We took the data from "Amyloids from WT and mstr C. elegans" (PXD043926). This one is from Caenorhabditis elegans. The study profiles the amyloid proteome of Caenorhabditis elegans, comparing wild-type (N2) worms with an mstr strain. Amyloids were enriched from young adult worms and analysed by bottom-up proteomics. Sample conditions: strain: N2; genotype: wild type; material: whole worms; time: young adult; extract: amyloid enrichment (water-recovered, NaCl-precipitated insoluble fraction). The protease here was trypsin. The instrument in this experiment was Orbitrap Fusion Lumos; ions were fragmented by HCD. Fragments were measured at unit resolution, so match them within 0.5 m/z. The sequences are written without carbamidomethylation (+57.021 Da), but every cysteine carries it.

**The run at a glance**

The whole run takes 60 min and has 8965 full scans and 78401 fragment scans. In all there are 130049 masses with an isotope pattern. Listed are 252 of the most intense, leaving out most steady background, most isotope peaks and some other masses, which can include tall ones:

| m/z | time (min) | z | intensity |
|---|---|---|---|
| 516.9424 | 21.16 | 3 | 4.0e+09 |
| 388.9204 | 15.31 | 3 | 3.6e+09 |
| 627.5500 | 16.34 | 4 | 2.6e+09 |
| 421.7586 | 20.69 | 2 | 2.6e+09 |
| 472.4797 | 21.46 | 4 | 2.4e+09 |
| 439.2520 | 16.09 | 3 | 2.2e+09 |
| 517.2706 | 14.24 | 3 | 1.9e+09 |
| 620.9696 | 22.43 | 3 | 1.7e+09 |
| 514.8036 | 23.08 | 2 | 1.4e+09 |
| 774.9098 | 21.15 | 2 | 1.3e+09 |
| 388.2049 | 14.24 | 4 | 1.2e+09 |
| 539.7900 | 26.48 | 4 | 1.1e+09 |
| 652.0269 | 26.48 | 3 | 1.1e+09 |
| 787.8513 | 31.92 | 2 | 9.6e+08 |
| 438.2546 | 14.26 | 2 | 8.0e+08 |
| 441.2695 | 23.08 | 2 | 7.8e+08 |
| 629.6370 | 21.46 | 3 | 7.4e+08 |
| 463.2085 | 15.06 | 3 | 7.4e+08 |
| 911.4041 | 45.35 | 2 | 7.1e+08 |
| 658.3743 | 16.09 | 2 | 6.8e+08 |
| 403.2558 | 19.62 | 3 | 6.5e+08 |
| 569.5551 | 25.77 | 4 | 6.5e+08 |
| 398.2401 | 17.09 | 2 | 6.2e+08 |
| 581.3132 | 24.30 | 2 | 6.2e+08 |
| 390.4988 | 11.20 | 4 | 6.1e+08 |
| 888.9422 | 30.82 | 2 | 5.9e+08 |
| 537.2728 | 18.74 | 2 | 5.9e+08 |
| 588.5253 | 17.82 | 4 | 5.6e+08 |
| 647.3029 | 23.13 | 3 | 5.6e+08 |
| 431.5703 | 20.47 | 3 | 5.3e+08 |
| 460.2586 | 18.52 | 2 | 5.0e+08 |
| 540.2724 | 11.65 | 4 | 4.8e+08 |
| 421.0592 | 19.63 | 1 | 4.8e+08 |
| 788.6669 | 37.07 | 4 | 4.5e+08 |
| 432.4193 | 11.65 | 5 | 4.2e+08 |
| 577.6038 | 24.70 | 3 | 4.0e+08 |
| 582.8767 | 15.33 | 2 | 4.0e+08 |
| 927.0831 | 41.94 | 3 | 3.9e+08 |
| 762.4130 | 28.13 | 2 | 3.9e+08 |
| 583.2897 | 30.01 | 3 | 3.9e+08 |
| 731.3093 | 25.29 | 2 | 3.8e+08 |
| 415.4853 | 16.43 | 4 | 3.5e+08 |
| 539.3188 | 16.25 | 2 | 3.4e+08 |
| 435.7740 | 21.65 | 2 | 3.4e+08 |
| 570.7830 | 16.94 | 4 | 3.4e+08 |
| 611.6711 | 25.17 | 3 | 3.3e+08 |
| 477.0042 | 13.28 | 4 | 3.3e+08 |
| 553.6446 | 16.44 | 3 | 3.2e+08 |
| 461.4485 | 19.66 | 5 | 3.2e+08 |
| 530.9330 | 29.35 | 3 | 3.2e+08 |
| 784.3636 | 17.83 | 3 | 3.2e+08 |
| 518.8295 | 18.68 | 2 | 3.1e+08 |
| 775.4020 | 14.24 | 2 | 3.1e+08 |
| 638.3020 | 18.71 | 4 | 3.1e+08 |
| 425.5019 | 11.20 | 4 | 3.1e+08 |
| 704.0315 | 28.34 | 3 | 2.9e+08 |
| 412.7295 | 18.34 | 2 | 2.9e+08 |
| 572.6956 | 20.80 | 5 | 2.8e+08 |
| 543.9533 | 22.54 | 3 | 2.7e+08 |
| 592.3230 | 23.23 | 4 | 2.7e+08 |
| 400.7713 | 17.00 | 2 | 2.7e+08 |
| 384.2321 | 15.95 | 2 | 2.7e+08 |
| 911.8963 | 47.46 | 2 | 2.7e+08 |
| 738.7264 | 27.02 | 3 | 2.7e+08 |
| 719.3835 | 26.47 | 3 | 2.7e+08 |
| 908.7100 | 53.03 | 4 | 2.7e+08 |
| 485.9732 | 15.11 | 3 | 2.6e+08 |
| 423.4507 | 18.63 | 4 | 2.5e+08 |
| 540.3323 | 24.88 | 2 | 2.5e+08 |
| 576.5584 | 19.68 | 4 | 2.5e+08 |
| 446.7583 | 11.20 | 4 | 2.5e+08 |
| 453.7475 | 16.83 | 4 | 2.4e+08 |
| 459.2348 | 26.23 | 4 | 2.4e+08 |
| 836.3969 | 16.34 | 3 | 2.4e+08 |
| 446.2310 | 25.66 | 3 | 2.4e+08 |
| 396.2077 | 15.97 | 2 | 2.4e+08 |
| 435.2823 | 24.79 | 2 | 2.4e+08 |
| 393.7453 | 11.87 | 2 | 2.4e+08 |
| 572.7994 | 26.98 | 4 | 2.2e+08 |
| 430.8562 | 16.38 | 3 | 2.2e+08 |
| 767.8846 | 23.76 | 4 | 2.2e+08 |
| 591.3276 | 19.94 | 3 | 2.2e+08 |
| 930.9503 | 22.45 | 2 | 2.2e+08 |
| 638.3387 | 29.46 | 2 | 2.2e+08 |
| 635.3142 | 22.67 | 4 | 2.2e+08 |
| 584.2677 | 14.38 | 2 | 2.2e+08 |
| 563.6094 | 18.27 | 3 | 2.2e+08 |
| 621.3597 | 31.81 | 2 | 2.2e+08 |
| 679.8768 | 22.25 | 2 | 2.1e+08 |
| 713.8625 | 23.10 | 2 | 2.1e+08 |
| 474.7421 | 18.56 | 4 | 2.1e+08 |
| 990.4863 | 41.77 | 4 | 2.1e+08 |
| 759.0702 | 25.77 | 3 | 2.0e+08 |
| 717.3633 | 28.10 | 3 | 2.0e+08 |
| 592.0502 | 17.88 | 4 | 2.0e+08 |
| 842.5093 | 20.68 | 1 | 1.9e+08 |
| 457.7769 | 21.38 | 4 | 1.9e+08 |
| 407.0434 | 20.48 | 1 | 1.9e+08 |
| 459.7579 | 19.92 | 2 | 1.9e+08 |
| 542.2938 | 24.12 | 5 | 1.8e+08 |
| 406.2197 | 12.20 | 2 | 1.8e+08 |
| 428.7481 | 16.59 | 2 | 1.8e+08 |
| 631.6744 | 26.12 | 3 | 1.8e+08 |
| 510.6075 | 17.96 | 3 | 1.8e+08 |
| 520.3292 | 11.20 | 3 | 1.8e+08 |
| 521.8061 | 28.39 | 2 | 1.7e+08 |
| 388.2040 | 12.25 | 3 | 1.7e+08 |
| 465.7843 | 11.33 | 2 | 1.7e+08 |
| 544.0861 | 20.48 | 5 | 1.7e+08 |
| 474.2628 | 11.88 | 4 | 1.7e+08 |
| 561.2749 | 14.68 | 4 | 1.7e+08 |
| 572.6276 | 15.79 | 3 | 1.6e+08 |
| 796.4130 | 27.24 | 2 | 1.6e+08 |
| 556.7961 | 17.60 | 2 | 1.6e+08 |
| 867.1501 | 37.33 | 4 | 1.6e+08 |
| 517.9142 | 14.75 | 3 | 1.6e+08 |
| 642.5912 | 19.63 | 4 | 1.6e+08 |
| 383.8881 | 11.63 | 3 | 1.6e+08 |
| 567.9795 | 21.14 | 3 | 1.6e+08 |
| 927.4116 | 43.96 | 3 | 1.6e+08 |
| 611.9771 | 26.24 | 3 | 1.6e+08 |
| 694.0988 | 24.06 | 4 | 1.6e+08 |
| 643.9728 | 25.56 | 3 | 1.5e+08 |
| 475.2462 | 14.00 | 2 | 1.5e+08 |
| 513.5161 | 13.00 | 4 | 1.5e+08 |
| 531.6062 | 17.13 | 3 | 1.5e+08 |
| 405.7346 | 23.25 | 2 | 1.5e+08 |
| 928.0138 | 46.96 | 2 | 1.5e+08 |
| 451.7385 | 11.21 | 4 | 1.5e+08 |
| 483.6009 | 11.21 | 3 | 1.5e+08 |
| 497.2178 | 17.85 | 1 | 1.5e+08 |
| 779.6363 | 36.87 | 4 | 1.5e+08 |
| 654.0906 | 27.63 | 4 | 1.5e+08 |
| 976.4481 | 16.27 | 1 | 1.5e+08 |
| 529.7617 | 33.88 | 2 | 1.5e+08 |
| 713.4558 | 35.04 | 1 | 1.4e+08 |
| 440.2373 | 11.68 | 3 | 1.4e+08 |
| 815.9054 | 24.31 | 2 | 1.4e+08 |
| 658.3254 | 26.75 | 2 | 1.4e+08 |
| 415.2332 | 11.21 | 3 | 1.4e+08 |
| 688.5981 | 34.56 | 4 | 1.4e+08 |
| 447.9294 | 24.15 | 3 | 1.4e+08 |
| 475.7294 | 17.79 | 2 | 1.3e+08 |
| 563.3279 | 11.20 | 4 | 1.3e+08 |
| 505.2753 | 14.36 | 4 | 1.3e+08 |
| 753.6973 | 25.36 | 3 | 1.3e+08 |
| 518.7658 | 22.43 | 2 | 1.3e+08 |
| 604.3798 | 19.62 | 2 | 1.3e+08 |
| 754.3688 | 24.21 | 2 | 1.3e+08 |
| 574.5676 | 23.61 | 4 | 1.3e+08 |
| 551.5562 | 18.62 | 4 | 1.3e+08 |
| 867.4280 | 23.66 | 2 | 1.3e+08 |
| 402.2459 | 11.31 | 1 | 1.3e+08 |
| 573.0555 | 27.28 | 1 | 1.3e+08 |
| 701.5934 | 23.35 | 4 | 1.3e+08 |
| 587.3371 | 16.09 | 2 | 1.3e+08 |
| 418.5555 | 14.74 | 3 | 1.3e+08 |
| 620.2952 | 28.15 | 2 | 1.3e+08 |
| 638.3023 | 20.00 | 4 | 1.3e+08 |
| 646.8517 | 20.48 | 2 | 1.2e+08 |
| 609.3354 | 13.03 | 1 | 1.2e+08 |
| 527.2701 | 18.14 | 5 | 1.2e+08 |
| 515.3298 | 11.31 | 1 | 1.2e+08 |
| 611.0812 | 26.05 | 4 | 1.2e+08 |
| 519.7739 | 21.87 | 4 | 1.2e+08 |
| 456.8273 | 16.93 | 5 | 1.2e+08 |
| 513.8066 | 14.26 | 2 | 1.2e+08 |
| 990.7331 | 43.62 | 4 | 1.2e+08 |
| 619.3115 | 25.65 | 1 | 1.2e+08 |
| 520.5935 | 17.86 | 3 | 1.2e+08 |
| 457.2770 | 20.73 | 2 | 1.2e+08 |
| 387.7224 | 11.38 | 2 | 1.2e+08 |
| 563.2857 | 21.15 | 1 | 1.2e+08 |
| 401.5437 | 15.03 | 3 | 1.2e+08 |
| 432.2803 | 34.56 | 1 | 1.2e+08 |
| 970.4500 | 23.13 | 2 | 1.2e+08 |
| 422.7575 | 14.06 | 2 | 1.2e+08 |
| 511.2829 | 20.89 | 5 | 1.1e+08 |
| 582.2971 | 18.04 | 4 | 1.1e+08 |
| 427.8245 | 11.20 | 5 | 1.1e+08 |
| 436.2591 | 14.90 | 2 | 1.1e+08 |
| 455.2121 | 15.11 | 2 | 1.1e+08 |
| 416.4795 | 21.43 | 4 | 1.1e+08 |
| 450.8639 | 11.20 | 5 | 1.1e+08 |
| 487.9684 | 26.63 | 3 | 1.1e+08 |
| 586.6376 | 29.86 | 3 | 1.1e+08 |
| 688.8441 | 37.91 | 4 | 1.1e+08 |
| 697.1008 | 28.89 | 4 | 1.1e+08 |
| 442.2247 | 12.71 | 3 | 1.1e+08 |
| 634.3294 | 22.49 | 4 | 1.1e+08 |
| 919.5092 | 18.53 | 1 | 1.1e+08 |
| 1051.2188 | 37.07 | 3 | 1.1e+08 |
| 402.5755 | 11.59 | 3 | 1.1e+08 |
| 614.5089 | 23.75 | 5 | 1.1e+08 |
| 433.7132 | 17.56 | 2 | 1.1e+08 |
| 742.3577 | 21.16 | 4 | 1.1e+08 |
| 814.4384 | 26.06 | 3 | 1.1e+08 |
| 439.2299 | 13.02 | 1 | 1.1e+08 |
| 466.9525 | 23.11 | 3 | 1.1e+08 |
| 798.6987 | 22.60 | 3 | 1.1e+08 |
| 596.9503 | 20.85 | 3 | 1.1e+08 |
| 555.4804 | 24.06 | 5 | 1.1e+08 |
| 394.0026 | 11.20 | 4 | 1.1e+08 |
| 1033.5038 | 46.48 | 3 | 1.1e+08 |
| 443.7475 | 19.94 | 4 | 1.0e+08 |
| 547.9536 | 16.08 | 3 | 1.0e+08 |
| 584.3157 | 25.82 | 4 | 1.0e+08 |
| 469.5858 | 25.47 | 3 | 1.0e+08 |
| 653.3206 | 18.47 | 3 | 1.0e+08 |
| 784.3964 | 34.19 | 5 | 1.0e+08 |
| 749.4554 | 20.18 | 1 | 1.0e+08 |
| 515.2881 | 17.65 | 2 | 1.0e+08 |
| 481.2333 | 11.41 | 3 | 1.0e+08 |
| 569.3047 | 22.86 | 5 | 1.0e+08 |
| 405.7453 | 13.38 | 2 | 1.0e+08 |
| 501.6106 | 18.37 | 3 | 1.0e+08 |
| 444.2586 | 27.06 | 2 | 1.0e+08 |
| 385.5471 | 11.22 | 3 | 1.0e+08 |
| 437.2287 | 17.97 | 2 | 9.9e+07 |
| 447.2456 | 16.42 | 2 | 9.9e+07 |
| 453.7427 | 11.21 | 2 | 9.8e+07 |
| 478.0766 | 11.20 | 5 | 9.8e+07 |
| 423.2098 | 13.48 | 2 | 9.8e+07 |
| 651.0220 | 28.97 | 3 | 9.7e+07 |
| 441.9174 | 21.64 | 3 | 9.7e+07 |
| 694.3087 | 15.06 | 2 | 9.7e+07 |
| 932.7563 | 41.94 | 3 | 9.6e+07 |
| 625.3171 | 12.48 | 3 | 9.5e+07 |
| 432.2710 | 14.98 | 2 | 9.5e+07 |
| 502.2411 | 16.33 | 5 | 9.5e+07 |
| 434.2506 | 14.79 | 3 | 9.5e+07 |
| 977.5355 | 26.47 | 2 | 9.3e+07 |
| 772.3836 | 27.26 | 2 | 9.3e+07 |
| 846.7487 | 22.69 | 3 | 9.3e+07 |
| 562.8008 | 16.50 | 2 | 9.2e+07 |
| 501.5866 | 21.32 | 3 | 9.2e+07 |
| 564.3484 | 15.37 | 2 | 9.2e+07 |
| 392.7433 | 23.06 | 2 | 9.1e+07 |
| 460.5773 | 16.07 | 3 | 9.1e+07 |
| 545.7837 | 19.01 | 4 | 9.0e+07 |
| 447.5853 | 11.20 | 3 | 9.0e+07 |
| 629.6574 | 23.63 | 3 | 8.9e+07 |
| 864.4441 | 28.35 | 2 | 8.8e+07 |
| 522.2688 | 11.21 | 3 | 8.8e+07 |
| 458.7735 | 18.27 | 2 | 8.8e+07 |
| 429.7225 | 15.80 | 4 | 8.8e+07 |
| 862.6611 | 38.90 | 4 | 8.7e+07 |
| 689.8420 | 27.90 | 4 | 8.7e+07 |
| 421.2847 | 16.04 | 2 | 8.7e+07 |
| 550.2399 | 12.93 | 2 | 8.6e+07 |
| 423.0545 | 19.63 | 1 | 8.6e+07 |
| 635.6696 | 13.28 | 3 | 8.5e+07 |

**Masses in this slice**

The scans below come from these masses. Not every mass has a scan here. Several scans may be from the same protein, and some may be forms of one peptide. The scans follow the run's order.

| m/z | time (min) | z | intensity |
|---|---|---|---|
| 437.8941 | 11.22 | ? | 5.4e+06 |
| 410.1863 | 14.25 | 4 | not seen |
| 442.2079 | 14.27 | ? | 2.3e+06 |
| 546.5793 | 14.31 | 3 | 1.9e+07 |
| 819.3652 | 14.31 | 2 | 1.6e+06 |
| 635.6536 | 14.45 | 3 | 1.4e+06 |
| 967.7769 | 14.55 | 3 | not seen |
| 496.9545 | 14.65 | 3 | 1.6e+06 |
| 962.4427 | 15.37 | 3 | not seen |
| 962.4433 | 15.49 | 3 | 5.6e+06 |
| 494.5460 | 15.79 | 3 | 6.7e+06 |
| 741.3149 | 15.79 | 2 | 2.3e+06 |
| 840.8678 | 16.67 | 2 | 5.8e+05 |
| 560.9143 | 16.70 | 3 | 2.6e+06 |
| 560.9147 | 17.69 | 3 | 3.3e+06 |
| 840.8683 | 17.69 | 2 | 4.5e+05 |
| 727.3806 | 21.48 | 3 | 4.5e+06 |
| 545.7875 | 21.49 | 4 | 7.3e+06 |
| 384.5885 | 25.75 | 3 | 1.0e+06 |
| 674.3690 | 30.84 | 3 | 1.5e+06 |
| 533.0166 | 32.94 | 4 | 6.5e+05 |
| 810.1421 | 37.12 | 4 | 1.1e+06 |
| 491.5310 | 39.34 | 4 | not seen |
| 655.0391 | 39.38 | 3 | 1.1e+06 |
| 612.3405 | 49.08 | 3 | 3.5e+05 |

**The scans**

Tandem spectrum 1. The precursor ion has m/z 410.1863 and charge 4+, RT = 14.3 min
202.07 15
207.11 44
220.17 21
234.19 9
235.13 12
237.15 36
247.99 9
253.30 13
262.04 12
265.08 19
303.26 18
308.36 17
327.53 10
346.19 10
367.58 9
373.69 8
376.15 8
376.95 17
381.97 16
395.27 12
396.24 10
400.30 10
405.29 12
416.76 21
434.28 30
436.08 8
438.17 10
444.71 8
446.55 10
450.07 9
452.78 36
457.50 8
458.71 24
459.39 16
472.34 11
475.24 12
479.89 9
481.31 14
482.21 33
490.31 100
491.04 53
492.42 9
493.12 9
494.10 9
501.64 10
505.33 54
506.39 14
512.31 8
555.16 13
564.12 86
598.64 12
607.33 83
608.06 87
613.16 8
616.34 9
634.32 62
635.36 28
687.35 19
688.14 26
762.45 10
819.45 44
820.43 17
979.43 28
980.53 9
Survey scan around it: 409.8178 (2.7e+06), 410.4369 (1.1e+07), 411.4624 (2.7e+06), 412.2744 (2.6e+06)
Peptide call: YTCSFCGKEAMKR
Match confidence: 99%
Protein: Large ribosomal subunit protein eL43 (rpl-37A, Q9U2A8)
Peak identities: y2 (303.26), y3 (434.28), y4 (505.33), y4 2+ (253.30), y5 (634.32), y6 (762.45), y6 2+ (381.97), y7 (819.45), y8 (979.43), y8 2+ (490.31), y9 2+ (564.12), y10 2+ (607.33), y11 2+ (687.35), b2 (265.08), b4 (512.31), y5-H2O (616.34), a2 (237.15), y4 13C (506.39), y5 13C (635.36), y7 13C (820.43), y8 13C (980.53)

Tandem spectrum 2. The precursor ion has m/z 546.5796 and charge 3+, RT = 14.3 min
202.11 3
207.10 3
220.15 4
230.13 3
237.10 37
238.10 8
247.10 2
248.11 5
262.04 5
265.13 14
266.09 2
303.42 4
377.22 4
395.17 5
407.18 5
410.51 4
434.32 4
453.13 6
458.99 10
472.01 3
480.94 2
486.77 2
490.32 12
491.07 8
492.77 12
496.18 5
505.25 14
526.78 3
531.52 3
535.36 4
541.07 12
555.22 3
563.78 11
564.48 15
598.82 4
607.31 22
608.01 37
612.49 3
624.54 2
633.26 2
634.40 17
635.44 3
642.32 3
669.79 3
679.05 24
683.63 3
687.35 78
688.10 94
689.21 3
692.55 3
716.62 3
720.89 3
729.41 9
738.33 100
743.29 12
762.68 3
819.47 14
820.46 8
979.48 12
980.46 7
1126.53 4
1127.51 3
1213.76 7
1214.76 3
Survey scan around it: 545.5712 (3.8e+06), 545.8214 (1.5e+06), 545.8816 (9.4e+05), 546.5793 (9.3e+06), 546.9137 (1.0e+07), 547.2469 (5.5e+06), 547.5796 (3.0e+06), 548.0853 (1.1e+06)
Same neutral mass as scan 1, at another charge and at about the same time. The peaks in common include that scan's y4, y5, y7, y8, y8 2+, y9 2+, y10 2+ and y11 2+.
Peptide call: YTCSFCGKEAMKR
Match confidence: 99%
Protein: Large ribosomal subunit protein eL43 (rpl-37A, Q9U2A8)
Peak identities: y2 (303.42), y3 (434.32), y4 (505.25), y5 (634.40), y7 (819.47), y8 (979.48), y8 2+ (490.32), y9 (1126.53), y9 2+ (563.78), y10 (1213.76), y10 2+ (607.31), y11 2+ (687.35), y11 3+ (458.99), y12 2+ (738.33), b2 (265.13), b2-H2O (247.10), b3-H2O (407.18), a2 (237.10), y5 13C (635.44), y7 13C (820.46), y8 13C (980.46), y9 13C (1127.51), y10 13C (1214.76)

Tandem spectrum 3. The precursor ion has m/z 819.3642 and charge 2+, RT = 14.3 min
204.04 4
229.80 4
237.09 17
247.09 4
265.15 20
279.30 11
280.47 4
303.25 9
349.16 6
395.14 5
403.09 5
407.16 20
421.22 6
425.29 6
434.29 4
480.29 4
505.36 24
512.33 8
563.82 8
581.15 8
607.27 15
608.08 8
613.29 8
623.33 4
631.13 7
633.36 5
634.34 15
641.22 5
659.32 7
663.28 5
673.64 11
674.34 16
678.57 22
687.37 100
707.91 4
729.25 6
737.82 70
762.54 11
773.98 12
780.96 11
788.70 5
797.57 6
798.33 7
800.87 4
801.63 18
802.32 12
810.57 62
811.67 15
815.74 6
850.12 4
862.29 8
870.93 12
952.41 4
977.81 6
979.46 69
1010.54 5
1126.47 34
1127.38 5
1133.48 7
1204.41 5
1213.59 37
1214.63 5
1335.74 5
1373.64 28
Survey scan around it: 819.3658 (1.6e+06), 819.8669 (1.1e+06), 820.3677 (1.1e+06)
Same neutral mass as scan 1, at another charge and at about the same time. The peaks in common include scan 1's y3, y4, y5, y6, y8, y9 2+, y10 2+ and y11 2+.
Peptide call: YTCSFCGKEAMKR
Match confidence: 99%
Protein: Large ribosomal subunit protein eL43 (rpl-37A, Q9U2A8)
Peak identities: y2 (303.25), y3 (434.29), y4 (505.36), y5 (634.34), y6 (762.54), y8 (979.46), y9 (1126.47), y9 2+ (563.82), y10 (1213.59), y10 2+ (607.27), y11 (1373.64), y11 2+ (687.37), y12 2+ (737.82), b2 (265.15), b3 (425.29), b4 (512.33), b5 (659.32), b9 (1133.48), b10 (1204.41), y11-H2O 2+ (678.57), b2-H2O (247.09), b3-H2O (407.16), b5-H2O (641.22), a2 (237.09), b6-NH3 or y7-NH3 (802.32), precursor-H2O 2+ (810.57), y9 13C (1127.38), y10 13C (1214.63)

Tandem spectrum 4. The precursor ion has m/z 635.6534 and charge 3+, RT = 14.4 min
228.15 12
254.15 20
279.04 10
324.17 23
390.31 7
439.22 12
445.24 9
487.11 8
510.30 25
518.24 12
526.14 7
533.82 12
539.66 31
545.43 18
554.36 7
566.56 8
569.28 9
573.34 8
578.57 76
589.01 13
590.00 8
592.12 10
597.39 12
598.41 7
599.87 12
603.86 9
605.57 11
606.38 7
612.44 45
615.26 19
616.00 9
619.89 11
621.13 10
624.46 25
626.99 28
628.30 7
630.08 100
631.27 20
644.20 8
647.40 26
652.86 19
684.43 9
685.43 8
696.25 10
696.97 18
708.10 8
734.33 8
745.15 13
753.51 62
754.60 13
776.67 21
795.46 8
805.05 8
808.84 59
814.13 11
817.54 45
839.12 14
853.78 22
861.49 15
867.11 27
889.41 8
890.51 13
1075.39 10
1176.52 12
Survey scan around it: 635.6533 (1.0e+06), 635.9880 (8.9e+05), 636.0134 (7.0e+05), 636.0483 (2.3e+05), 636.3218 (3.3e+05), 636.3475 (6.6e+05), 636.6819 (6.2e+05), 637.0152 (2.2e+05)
Peptide call: ATVQNSKTGELEHATYR
Match confidence: 99%
Protein: Prolyl 4-hydroxylase subunit alpha-2 (phy-2, Q20065)
Peak identities: y3 (439.22), y4 (510.30), y5 (647.40), y7 (889.41), y7 2+ (445.24), y9 (1075.39), y10 (1176.52), y10 2+ (589.01), y11 2+ (652.86), y13 2+ (753.51), y14 2+ (817.54), y14 3+ (545.43), y15 2+ (867.11), y15 3+ (578.57), y16 3+ (612.44), b14 2+ (734.33), b3-H2O (254.15), a6 (573.34)

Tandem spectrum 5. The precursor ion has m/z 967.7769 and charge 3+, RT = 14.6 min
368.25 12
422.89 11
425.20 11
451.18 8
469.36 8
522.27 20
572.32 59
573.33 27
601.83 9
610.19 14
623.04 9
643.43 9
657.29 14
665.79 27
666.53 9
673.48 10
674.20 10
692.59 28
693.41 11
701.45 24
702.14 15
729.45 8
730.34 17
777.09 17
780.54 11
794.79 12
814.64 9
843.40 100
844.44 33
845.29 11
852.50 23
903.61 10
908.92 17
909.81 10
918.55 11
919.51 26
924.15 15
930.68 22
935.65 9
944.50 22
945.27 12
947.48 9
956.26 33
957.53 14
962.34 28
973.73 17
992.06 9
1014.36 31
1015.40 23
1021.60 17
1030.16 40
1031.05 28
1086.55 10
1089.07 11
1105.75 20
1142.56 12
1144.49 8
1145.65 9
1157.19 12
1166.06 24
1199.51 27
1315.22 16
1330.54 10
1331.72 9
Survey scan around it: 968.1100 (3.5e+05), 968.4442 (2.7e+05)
Peptide call: GGPRGPP(ox)GP(ox)GGPQGEAGEDGGAGNP(ox)GTP(ox)GQVR
Match confidence: 65%
Protein: Nematode cuticle collagen N-terminal domain-containing protein (col-20, P91249), if the peptide is right
Peak identities: y5 (572.32), y6 (673.48), y7 (730.34), y8 (843.40), y9 (957.53), y10 (1014.36), y12 (1142.56), y13 (1199.51), y21 2+ (992.06), y24 2+ (1105.75), b4 (368.25), b5 (425.20), b6 (522.27), b11 (919.51), b13 (1144.49), b15 (1330.54), b15 2+ (665.79), b16 2+ (701.45), b18 2+ (794.79), b21 2+ (908.92), b22 2+ (944.50), b24 2+ (1030.16), b25 2+ (1086.55), y5 13C (573.33), y8 13C (844.44), y10 13C (1015.40), b15 13C (1331.72)

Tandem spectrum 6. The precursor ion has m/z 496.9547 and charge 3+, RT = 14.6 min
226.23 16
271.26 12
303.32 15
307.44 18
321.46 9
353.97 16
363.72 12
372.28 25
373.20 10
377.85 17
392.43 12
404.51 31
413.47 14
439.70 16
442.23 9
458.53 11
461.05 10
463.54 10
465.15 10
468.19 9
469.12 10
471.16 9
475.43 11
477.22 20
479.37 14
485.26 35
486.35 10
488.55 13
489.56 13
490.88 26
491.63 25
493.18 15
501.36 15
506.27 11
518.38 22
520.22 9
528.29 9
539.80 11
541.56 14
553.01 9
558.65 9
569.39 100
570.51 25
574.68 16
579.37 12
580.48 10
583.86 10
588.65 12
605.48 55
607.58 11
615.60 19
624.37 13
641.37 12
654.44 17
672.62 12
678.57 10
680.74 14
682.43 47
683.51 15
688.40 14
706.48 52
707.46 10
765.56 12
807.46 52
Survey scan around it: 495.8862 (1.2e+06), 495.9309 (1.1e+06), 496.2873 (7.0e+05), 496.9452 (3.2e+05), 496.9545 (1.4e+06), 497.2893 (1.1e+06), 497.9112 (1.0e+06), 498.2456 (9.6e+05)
Peptide call: LRDIAITTSNTKR
Match confidence: 99%
Protein: ATPase family AAA domain-containing protein 3 (atad-3, Q20748)
Peak identities: y2 (303.32), y4 (518.38), y5 (605.48), y6 (706.48), y6 2+ (353.97), y7 (807.46), y7 2+ (404.51), y8 2+ (461.05), y10 2+ (553.01), b5 (569.39), b6 (682.43), b7 2+ (392.43), y4-NH3 (501.36), y12 2+ or y6-H2O (688.40), b5 13C (570.51), b6 13C (683.51), y6 13C (707.46)

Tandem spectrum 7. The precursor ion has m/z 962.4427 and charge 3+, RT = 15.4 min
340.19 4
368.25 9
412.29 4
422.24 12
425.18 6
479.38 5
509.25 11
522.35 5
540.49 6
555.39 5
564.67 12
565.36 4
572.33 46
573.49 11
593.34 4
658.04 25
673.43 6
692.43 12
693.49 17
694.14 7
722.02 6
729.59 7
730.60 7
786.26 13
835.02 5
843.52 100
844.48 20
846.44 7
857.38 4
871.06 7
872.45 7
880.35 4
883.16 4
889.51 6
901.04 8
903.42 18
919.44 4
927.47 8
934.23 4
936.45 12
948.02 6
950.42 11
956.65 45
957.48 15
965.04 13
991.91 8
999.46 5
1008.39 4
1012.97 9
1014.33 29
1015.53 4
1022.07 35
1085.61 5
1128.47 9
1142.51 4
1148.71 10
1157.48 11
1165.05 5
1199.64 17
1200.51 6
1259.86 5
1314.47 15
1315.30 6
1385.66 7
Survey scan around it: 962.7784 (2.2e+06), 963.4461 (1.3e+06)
Peptide call: GGPRGPP(ox)GPGGPQGEAGEDGGAGNP(ox)GTP(ox)GQVR
Match confidence: 50%
Next best: GGPRGPPGP(ox)GGPQGEAGEDGGAGNP(ox)GTP(ox)GQVR, 15%
These differ only in where the modification sits.
Protein: Nematode cuticle collagen N-terminal domain-containing protein (col-20, P91249), if the peptide is right
Peak identities, taking the likeliest candidate: y5 (572.33), y6 (673.43), y8 (843.52), y8 2+ (422.24), y9 2+ (479.38), y10 (1014.33), y11 (1085.61), y12 (1142.51), y13 (1199.64), y21 2+ (991.91), y28 2+ (1259.86), b4 (368.25), b5 (425.18), b6 (522.35), b8 (692.43), b10 (846.44), b11 (903.42), b13 (1128.47), b13 2+ (564.67), b14 2+ (593.34), b16 (1385.66), b16 2+ (693.49), b17 2+ (722.02), b20 2+ (872.45), b21 2+ (901.04), b22 2+ (936.45), b23 2+ (965.04), b24 2+ (1022.07), b27 2+ (1157.48), y5-NH3 (555.39), b22-H2O 2+ (927.47), b24-H2O 2+ (1012.97), b27-H2O 2+ (1148.71), b15 2+ or y14 2+ (658.04), y17 2+ or b18 2+ (786.26), y14 or b15 (1314.47), precursor-H2O 3+ (956.65), y5 13C (573.49), y8 13C (844.48), y10 13C (1015.53), y13 13C (1200.51)

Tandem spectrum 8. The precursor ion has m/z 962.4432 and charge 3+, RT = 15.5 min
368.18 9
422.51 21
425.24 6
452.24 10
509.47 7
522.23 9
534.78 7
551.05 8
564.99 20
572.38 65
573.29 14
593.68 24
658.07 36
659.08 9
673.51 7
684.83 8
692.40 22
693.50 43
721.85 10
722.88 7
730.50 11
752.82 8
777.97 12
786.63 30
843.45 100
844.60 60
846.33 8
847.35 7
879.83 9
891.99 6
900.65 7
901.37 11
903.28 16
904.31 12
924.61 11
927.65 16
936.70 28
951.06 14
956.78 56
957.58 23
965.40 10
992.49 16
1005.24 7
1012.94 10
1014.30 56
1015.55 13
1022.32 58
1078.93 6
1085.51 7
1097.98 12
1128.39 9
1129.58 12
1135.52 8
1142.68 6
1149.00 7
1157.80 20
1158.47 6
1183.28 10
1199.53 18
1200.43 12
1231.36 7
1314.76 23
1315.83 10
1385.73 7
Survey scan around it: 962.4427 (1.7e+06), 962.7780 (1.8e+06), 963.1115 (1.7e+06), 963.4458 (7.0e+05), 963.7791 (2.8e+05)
Peptide call: GGPRGPP(ox)GPGGPQGEAGEDGGAGNP(ox)GTP(ox)GQVR
Match confidence: 55%
Next best: GGPRGPPGP(ox)GGPQGEAGEDGGAGNP(ox)GTP(ox)GQVR, 15%
These differ only in where the modification sits.
Protein: Nematode cuticle collagen N-terminal domain-containing protein (col-20, P91249), if the peptide is right
Peak identities, taking the likeliest candidate: y5 (572.38), y6 (673.51), y7 (730.50), y8 (843.45), y8 2+ (422.51), y10 (1014.30), y11 (1085.51), y12 (1142.68), y13 (1199.53), y19 2+ (879.83), y27 2+ (1231.36), y30 3+ (924.61), b4 (368.18), b5 (425.24), b6 (522.23), b8 (692.40), b10 (846.33), b11 2+ (452.24), b13 2+ (564.99), b14 2+ (593.68), b16 (1385.73), b16 2+ (693.50), b17 2+ (721.85), b21 2+ (901.37), b22 2+ (936.70), b23 2+ (965.40), b24 2+ (1022.32), b27 2+ (1157.80), b22-H2O 2+ (927.65), b24-H2O 2+ (1012.94), b15 2+ or y14 2+ (658.07), y17 2+ or b18 2+ (786.63), y24 2+ or b26-H2O 2+ (1097.98), b15 or y14 (1314.76), precursor-H2O 3+ (956.78), y5 13C (573.29), y8 13C (844.60), y13 13C (1200.43)

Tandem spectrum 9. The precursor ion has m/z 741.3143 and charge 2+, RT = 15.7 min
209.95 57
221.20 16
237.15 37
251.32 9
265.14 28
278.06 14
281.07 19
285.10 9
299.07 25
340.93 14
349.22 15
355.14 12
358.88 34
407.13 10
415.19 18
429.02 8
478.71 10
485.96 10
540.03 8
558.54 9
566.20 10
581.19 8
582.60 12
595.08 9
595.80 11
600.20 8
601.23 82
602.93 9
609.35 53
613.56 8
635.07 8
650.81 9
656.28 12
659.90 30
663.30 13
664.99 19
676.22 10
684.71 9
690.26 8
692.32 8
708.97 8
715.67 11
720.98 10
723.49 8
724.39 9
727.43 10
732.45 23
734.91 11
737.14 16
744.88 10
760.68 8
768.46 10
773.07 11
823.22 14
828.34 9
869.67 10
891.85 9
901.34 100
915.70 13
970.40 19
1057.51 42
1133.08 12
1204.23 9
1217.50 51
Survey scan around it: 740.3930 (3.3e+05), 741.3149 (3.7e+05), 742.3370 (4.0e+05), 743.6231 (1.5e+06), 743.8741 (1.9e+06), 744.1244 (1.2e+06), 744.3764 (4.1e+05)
Against scan 3, this peptide measures about 156.10 Da lighter. Shared peaks include that scan's b2. Moved by the same mass, divided by the ion's charge: that scan's y3 to 278.06 (y2 here), y4 to 349.22 (y3 here), y8 to 823.22 (y7 here), y9 to 970.40 (y8 here), y9 2+ to 485.96 (y8 2+ here).
Peptide call: YTCSFCGKEAMK
Match confidence: 99%
Protein: Large ribosomal subunit protein eL43 (rpl-37A, Q9U2A8)
Peak identities: y2 (278.06), y3 (349.22), y6 (663.30), y7 (823.22), y8 (970.40), y8 2+ (485.96), y9 (1057.51), y10 (1217.50), y10 2+ (609.35), y11 2+ (659.90), b2 (265.14), b3-H2O (407.13), a2 (237.15), precursor-H2O 2+ (732.45)

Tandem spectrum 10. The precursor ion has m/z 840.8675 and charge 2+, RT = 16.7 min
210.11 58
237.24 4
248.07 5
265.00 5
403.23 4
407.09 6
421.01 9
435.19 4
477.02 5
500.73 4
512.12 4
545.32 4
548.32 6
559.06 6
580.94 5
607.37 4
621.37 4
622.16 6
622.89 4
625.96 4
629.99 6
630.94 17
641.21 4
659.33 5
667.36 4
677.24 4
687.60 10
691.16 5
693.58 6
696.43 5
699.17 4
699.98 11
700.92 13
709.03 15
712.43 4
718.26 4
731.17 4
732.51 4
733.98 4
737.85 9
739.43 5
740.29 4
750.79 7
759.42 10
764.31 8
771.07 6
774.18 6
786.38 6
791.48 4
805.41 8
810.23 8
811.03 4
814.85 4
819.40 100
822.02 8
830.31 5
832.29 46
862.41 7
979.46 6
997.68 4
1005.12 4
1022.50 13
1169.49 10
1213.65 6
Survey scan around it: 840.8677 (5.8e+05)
Against scan 2, this peptide measures about 43.00 Da heavier. Recurring here: scan 2's b2. Shifted by that mass: that scan's y4 to 548.32, y5 to 677.24, y7 to 862.41, y8 to 1022.50, y9 to 1169.49.
Peptide call: YTCSFCGKEAMK(carb)R
Match confidence: 85%
Protein: Large ribosomal subunit protein eL43 (rpl-37A, Q9U2A8)
Peak identities: y4 (548.32), y5 (677.24), y6 (805.41), y6 2+ (403.23), y7 (862.41), y8 (1022.50), y9 (1169.49), y11 2+ (709.03), y12 2+ (759.42), b2 (265.00), b4 (512.12), b6 (819.40), y11-H2O 2+ (699.98), b3-H2O (407.09), b5-H2O (641.21), a2 (237.24), precursor-H2O 2+ (832.29)

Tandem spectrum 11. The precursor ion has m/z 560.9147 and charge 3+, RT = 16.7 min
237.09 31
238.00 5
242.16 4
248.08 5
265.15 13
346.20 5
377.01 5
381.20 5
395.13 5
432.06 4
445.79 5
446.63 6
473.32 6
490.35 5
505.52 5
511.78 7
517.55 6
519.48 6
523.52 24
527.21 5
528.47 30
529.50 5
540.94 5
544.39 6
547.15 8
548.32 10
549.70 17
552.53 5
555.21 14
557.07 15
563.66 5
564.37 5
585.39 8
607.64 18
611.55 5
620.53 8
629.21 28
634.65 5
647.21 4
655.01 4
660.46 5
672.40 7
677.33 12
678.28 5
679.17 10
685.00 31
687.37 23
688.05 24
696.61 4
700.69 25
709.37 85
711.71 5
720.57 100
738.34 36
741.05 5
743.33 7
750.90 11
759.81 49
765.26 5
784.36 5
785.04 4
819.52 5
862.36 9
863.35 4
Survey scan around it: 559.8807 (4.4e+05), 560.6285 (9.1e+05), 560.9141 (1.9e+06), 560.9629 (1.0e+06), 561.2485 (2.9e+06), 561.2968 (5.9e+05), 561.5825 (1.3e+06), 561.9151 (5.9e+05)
The same neutral mass as scan 10, at another charge and at about the same time. Recurring here: that scan's b2, y4, y5, y7 and y12 2+.
Peptide call: YTCSFCGKEAMK(carb)R
Match confidence: 80%
Protein: Large ribosomal subunit protein eL43 (rpl-37A, Q9U2A8), if the peptide is right
Peak identities: y2 (346.20), y4 (548.32), y5 (677.33), y7 (862.36), y8 2+ (511.78), y9 2+ (585.39), y10 2+ (629.21), y12 2+ (759.81), b2 (265.15), a2 (237.09), precursor-H2O 3+ (555.21), y5 13C (678.28), y7 13C (863.35)

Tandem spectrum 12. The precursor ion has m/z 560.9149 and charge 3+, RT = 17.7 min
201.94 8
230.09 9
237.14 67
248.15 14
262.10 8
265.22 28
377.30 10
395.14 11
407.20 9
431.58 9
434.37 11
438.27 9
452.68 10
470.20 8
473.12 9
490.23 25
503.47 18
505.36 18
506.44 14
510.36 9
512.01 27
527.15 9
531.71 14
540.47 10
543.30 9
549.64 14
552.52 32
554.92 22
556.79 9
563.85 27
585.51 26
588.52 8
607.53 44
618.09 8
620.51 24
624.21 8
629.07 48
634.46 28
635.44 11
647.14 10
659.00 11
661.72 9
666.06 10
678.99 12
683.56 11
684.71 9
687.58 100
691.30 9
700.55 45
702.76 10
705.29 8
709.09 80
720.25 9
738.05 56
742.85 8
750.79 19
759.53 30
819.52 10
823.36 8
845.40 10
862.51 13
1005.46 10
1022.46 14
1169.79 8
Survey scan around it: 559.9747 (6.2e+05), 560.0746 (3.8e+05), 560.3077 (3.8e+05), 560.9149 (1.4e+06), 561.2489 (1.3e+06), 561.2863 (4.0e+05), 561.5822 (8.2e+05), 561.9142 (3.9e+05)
Same neutral mass as scan 10, in a different charge state. A modification may sit on another residue here, which would move the fragments between the two sites. Recurring here: that scan's b2, b6, y7, y8, y9, y11 2+ and y12 2+.
Peptide call: YTCSFCGK(carb)EAMKR
Match confidence: 90%
Protein: Large ribosomal subunit protein eL43 (rpl-37A, Q9U2A8)
Peak identities: y3 (434.37), y4 (505.36), y5 (634.46), y7 (862.51), y8 (1022.46), y8 2+ (512.01), y9 (1169.79), y9 2+ (585.51), y10 2+ (629.07), y11 2+ (709.09), y11 3+ (473.12), y12 2+ (759.53), b2 (265.22), b6 (819.52), b10 2+ (624.21), b3-H2O (407.20), a2 (237.14), y5 13C (635.44)

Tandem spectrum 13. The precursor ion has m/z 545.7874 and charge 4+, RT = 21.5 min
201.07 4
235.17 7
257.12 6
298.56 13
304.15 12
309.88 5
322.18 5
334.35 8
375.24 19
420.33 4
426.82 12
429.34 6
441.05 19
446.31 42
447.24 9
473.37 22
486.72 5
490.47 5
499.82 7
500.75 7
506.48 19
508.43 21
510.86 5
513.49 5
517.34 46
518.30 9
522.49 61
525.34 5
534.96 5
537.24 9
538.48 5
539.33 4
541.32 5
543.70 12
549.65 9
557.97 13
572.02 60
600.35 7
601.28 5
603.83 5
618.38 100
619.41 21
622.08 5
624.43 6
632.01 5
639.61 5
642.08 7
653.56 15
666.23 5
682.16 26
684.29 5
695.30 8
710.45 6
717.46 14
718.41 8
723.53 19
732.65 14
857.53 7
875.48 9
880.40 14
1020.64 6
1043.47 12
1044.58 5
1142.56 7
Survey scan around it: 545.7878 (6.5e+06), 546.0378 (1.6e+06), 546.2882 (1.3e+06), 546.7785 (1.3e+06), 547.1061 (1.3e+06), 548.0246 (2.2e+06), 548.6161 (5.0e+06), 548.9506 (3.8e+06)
Peptide call: CHKVVAGGAYVYGTVTAATVR
Match confidence: 99%
Protein: Large ribosomal subunit protein eL43 (rpl-37A, Q9U2A8)
Peak identities: y3 (375.24), y4 (446.31), y5 (517.34), y6 (618.38), y6 2+ (309.88), y7 (717.46), y9 (875.48), b4 (525.34), b5 (624.43), b6 (695.30), b9 (880.40), b9 2+ (441.05), b10 (1043.47), b10 2+ (522.49), b11 (1142.56), b11 2+ (572.02), b12 2+ (653.56), b13 2+ (682.16), b14 2+ (732.65), y6-H2O (600.35), y9-H2O (857.53), b14-H2O 2+ (723.53), y4 13C (447.24), y5 13C (518.30), y6 13C (619.41), y7 13C (718.41), b10 13C (1044.58)

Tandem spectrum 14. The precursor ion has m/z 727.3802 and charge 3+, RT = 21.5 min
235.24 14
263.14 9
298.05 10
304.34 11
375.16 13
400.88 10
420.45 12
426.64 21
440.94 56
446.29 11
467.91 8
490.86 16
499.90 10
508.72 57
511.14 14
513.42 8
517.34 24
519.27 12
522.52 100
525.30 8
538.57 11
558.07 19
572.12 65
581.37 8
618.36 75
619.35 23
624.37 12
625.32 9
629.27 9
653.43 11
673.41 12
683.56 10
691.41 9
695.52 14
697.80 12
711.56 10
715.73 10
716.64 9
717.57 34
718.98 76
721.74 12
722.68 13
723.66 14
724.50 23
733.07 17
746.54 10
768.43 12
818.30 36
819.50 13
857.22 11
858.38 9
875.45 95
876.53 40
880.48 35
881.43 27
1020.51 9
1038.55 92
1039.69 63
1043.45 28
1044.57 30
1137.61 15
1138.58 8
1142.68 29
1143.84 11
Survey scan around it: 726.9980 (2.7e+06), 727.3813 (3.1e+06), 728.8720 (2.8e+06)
The same neutral mass as scan 13, at another charge and at about the same time. Shared peaks include that scan's b11 2+, b12 2+, y3, y4, y5, y6, y7 and y9.
Peptide call: CHKVVAGGAYVYGTVTAATVR
Match confidence: 99%
Protein: Large ribosomal subunit protein eL43 (rpl-37A, Q9U2A8)
Peak identities: y3 (375.16), y4 (446.29), y5 (517.34), y6 (618.36), y7 (717.57), y8 (818.30), y9 (875.45), y10 (1038.55), y11 (1137.61), b2 (298.05), b4 (525.30), b4 2+ (263.14), b5 (624.37), b6 (695.52), b9 (880.48), b9 2+ (440.94), b10 (1043.45), b10 2+ (522.52), b11 (1142.68), b11 2+ (572.12), b12 2+ (653.43), b10-H2O 2+ (513.42), precursor-H2O 3+ (721.74), y6 13C (619.35), y8 13C (819.50), y9 13C (876.53), y10 13C (1039.69), y11 13C (1138.58), b11 13C (1143.84)

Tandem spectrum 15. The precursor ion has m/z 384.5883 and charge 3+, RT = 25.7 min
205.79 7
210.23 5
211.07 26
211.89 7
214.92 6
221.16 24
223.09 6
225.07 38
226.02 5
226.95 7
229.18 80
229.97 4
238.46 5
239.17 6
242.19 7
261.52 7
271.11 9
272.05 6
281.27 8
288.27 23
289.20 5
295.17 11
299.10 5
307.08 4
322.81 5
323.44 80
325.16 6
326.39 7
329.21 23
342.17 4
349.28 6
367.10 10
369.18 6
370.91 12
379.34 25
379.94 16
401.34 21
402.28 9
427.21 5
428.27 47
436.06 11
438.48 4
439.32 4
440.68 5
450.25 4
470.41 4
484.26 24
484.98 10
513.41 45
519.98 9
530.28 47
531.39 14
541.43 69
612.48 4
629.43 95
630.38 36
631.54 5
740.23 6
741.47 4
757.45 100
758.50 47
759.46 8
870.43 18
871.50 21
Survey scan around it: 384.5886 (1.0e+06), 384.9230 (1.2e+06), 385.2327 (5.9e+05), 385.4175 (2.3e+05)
Peptide call: LAPIKVEILR
Match confidence: 99%
Protein: Prolyl 4-hydroxylase subunit alpha-2 (phy-2, Q20065)
Peak identities: y2 (288.27), y3 (401.34), y4 (530.28), y5 (629.43), y6 (757.45), y6 2+ (379.34), y7 (870.43), y7 2+ (436.06), y8 2+ (484.26), y8 3+ (323.44), y9 2+ (519.98), y2-NH3 (271.11), y4 13C (531.39), y5 13C (630.38), y6 13C (758.50)

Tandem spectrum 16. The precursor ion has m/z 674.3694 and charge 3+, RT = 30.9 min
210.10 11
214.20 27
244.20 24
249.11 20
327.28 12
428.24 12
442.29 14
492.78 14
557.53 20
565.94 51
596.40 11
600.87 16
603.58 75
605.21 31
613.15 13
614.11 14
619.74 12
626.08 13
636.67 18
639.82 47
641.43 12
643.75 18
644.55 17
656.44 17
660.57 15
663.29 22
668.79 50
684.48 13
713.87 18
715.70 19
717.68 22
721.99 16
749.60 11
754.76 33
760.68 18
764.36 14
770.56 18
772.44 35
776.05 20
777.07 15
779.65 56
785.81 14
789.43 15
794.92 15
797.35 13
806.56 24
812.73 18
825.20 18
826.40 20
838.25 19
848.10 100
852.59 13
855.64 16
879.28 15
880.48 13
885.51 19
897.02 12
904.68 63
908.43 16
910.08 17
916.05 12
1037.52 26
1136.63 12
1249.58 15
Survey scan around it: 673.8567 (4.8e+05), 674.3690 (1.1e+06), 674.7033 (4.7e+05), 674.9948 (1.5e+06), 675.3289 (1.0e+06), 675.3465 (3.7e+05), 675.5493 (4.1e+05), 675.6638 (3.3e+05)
Peptide call: NVIHDSEIEVIKELASPK
Match confidence: 99%
Protein: Prolyl 4-hydroxylase subunit alpha-2 (phy-2, Q20065)
Peak identities: y2 (244.20), y7 (772.44), y8 (885.51), y9 2+ (492.78), y10 2+ (557.53), y11 2+ (614.11), y13 2+ (721.99), y14 2+ (779.65), y15 2+ (848.10), y15 3+ (565.94), y16 2+ (904.68), y16 3+ (603.58), y17 3+ (636.67), b2 (214.20), b3 (327.28), b8 (908.43), b9 (1037.52), b10 (1136.63), b11 (1249.58), y14-H2O 2+ (770.56)

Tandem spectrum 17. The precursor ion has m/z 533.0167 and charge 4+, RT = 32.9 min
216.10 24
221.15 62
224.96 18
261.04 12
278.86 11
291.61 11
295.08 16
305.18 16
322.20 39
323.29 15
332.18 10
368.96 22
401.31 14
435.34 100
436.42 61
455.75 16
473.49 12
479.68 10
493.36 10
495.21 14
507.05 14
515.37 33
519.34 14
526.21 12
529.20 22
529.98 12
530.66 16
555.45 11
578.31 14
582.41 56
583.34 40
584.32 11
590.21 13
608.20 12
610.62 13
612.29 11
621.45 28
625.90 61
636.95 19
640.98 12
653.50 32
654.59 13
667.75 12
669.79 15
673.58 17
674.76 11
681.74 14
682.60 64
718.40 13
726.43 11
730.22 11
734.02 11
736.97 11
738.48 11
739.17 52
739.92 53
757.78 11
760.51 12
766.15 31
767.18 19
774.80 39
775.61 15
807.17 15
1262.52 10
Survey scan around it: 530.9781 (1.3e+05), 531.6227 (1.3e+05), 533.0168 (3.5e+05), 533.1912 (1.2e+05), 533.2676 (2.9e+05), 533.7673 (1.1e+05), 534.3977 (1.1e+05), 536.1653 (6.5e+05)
Peptide call: SKN(deam)GMSEDTRAALNAFLFR
Match confidence: 55%
Next best: SKNGMSEDTR(cit)AALNAFLFR, 15%
These differ only in where the modification sits.
Protein: ATPase family AAA domain-containing protein 3 (atad-3, Q20748), if the peptide is right
Peak identities, taking the likeliest candidate: y2 (322.20), y3 (435.34), y4 (582.41), y5 (653.50), b2 (216.10), b5 (519.34), b14 2+ (739.17), b15 2+ (774.80), y2-NH3 (305.18), b7-NH3 (718.40), a6 (578.31), y10 2+ or b11 2+ (590.21), b13 2+ or y18 3+ (681.74), y5 13C (654.59)

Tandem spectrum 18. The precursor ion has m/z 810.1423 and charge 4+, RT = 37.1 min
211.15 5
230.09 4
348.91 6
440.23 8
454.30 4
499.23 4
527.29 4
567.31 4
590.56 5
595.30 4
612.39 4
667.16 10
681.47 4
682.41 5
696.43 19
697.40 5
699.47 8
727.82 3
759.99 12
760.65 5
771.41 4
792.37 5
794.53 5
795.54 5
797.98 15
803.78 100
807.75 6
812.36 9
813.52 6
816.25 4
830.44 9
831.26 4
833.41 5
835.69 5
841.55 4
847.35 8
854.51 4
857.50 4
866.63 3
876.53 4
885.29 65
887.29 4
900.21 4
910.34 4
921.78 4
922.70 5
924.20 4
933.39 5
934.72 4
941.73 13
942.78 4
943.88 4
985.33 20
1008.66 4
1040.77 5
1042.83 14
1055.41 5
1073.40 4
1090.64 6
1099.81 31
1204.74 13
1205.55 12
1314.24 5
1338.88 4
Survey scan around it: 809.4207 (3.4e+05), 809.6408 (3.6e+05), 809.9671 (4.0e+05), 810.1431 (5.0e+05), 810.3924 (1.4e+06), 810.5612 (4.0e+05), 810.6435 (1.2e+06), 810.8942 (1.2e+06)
Peptide call: LGVDNLSMPINDSLYSWCTHTHPPVVER
Match confidence: 99%
Protein: CAAX prenyl protease 1 homolog (fce-1, Q9XVE5)
Peak identities: y6 (696.43), y7 (833.41), y8 (934.72), y11 2+ (667.16), y12 2+ (759.99), y14 2+ (885.29), y15 2+ (941.73), y16 2+ (985.33), y17 2+ (1042.83), y18 2+ (1099.81), y20 2+ (1204.74), y21 3+ (847.35), b5 (499.23), b6 (612.39), b7 (699.47), b8 (830.44), b10 (1040.77), b6-NH3 (595.30), b7-H2O (681.47), b7-NH3 (682.41), b8-H2O (812.36), y20 3+ or y13 2+ (803.78), y6 13C (697.40), b8 13C (831.26)

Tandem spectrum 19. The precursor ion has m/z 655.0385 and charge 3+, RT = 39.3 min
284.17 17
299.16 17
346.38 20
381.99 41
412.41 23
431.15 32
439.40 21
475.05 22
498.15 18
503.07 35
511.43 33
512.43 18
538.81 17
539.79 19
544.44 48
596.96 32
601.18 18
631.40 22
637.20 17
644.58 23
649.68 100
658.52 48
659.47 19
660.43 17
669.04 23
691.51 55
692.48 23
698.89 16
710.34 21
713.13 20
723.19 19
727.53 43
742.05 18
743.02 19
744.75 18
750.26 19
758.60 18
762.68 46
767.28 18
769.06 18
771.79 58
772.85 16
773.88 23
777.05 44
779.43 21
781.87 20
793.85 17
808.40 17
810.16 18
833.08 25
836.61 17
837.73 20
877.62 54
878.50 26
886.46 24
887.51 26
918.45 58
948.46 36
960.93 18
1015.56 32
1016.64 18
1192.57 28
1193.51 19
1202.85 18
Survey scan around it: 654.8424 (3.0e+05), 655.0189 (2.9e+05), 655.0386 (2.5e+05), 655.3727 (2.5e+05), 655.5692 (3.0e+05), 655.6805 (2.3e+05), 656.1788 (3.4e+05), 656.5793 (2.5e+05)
Peptide call: KGLIVFIDEADAFLQKR
Match confidence: 99%
Protein: ATPase family AAA domain-containing protein 3 (atad-3, Q20748)
Peak identities: y3 (431.15), y4 (544.44), y5 (691.51), y5 2+ (346.38), y6 (762.68), y6 2+ (381.99), y7 (877.62), y7 2+ (439.40), y8 (948.46), y8 2+ (475.05), y10 (1192.57), y10 2+ (596.96), y14 2+ (833.08), y16 2+ (918.45), b3 (299.16), b4 (412.41), b5 (511.43), b6 (658.52), b7 (771.79), b9 (1015.56), b12 2+ (637.20), b13 2+ (710.34), b14 2+ (767.28), b6 13C (659.47), y5 13C (692.48), b7 13C (772.85), y7 13C (878.50), b9 13C (1016.64), y10 13C (1193.51)

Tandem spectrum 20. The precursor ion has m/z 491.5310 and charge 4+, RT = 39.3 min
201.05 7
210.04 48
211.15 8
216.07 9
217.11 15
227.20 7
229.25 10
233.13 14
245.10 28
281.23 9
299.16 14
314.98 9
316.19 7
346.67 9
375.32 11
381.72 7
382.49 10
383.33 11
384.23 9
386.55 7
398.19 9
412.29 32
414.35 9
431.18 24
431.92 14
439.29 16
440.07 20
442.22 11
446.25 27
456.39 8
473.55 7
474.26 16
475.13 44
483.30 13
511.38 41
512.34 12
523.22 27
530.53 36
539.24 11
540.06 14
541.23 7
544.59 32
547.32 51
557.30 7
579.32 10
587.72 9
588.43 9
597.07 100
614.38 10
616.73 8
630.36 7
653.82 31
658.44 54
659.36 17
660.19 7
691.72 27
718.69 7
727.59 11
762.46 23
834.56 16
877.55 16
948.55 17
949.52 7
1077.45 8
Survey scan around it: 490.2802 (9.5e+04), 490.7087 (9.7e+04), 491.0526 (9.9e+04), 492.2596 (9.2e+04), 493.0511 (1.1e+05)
Same neutral mass as scan 19, in a different charge state and at about the same time. Recurring here: that scan's y3, y6, y6 2+, y7, y7 2+, y8, y8 2+ and y10 2+.
Peptide call: KGLIVFIDEADAFLQKR
Match confidence: 99%
Protein: ATPase family AAA domain-containing protein 3 (atad-3, Q20748)
Peak identities: y3 (431.18), y6 (762.46), y6 2+ (381.72), y7 (877.55), y7 2+ (439.29), y8 (948.55), y8 2+ (475.13), y9 (1077.45), y9 2+ (539.24), y10 2+ (597.07), y11 2+ (653.82), b3 (299.16), b4 (412.29), b5 (511.38), b6 (658.44), b7 2+ (386.55), y9-H2O 2+ (530.53), b3-H2O (281.23), a6 (630.36), b5 13C (512.34), b6 13C (659.36), y8 13C (949.52)

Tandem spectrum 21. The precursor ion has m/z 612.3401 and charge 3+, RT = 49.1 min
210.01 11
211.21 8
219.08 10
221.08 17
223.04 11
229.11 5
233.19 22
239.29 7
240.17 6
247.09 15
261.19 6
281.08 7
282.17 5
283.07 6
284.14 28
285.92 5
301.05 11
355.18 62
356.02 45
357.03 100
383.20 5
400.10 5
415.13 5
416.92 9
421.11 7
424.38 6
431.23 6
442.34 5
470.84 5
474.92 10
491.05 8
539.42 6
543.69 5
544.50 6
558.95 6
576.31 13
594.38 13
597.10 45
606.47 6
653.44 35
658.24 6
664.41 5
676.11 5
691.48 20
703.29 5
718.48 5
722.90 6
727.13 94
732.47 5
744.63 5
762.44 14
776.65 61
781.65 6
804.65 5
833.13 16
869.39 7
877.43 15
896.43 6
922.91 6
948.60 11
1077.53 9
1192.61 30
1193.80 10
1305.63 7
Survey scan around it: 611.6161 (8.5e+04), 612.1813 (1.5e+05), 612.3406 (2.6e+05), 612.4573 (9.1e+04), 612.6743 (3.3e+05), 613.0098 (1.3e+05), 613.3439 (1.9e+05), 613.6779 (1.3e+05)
Compared with scan 19, the neutral mass is about 128.10 Da lighter. Recurring here: scan 19's y5, y6, y7, y8, y8 2+, y10, y10 2+ and y14 2+. Moved by the same mass: scan 19's b4 to 284.14 (b3 here), b5 to 383.20 (b4 here).
Peptide call: GLIVFIDEADAFLQKR
Match confidence: 99%
Protein: ATPase family AAA domain-containing protein 3 (atad-3, Q20748)
Peak identities: y3 (431.23), y4 (544.50), y5 (691.48), y6 (762.44), y7 (877.43), y8 (948.60), y8 2+ (474.92), y9 (1077.53), y9 2+ (539.42), y10 (1192.61), y10 2+ (597.10), y11 (1305.63), y11 2+ (653.44), y12 2+ (727.13), y13 2+ (776.65), y14 2+ (833.13), b3 (284.14), b4 (383.20), b8-H2O (869.39), b9-H2O 2+ (470.84), a4 (355.18), precursor-H2O 3+ (606.47), y10 13C (1193.80)

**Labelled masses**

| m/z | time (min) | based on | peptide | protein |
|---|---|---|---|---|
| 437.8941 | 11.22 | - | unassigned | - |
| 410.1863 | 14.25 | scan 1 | YTCSFCGKEAMKR | rpl-37A |
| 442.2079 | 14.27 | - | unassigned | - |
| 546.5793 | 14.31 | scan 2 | YTCSFCGKEAMKR | rpl-37A |
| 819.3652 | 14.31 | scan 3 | YTCSFCGKEAMKR | rpl-37A |
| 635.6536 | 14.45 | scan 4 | ATVQNSKTGELEHATYR | phy-2 |
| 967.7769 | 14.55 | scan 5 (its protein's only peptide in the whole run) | GGPRGPP(ox)GP(ox)GGPQGEAGEDGGAGNP(ox)GTP(ox)GQVR (uncertain) | col-20, if the peptide is right (rests on one peptide) |
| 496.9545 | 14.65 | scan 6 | LRDIAITTSNTKR | atad-3 |
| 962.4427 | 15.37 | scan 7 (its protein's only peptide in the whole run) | GGPRGPP(ox)GPGGPQGEAGEDGGAGNP(ox)GTP(ox)GQVR (uncertain) | col-20, if the peptide is right (rests on one peptide) |
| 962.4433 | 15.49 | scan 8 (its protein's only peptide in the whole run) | GGPRGPP(ox)GPGGPQGEAGEDGGAGNP(ox)GTP(ox)GQVR (uncertain) | col-20, if the peptide is right (rests on one peptide) |
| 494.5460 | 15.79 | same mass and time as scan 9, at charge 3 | YTCSFCGKEAMK | rpl-37A |
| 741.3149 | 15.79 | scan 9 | YTCSFCGKEAMK | rpl-37A |
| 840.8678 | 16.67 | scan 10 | YTCSFCGKEAMK(carb)R | rpl-37A |
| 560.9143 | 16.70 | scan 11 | YTCSFCGKEAMK(carb)R (uncertain) | rpl-37A, if the peptide is right |
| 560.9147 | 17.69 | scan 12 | YTCSFCGK(carb)EAMKR | rpl-37A |
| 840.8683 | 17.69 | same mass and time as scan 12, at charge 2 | YTCSFCGK(carb)EAMKR | rpl-37A |
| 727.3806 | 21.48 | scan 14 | CHKVVAGGAYVYGTVTAATVR | rpl-37A |
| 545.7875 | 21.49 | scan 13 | CHKVVAGGAYVYGTVTAATVR | rpl-37A |
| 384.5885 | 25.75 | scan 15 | LAPIKVEILR | phy-2 |
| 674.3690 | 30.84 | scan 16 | NVIHDSEIEVIKELASPK | phy-2 |
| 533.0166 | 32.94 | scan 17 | SKN(deam)GMSEDTRAALNAFLFR (uncertain) | atad-3, if the peptide is right |
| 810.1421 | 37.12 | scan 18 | LGVDNLSMPINDSLYSWCTHTHPPVVER | fce-1 |
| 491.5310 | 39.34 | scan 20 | KGLIVFIDEADAFLQKR | atad-3 |
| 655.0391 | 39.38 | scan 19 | KGLIVFIDEADAFLQKR | atad-3 |
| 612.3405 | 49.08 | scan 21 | GLIVFIDEADAFLQKR | atad-3 |

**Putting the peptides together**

- Scans 1, 2, 3, 9, 10, 12, 13 and 14: 3 peptides of Large ribosomal subunit protein eL43 (rpl-37A, Q9U2A8). These scans cover residues 37-49 and 60-80 of its 91 residues. Scan 11 may belong here too.
- Scans 4, 15 and 16: 3 peptides of Prolyl 4-hydroxylase subunit alpha-2 (phy-2, Q20065). These scans cover residues 313-322, 332-349 and 353-369 of its 539 residues.
- Scans 6, 19, 20 and 21: 3 peptides of ATPase family AAA domain-containing protein 3 (atad-3, Q20748). These scans cover residues 325-337 and 401-417 of its 595 residues. Scan 17 may belong here too.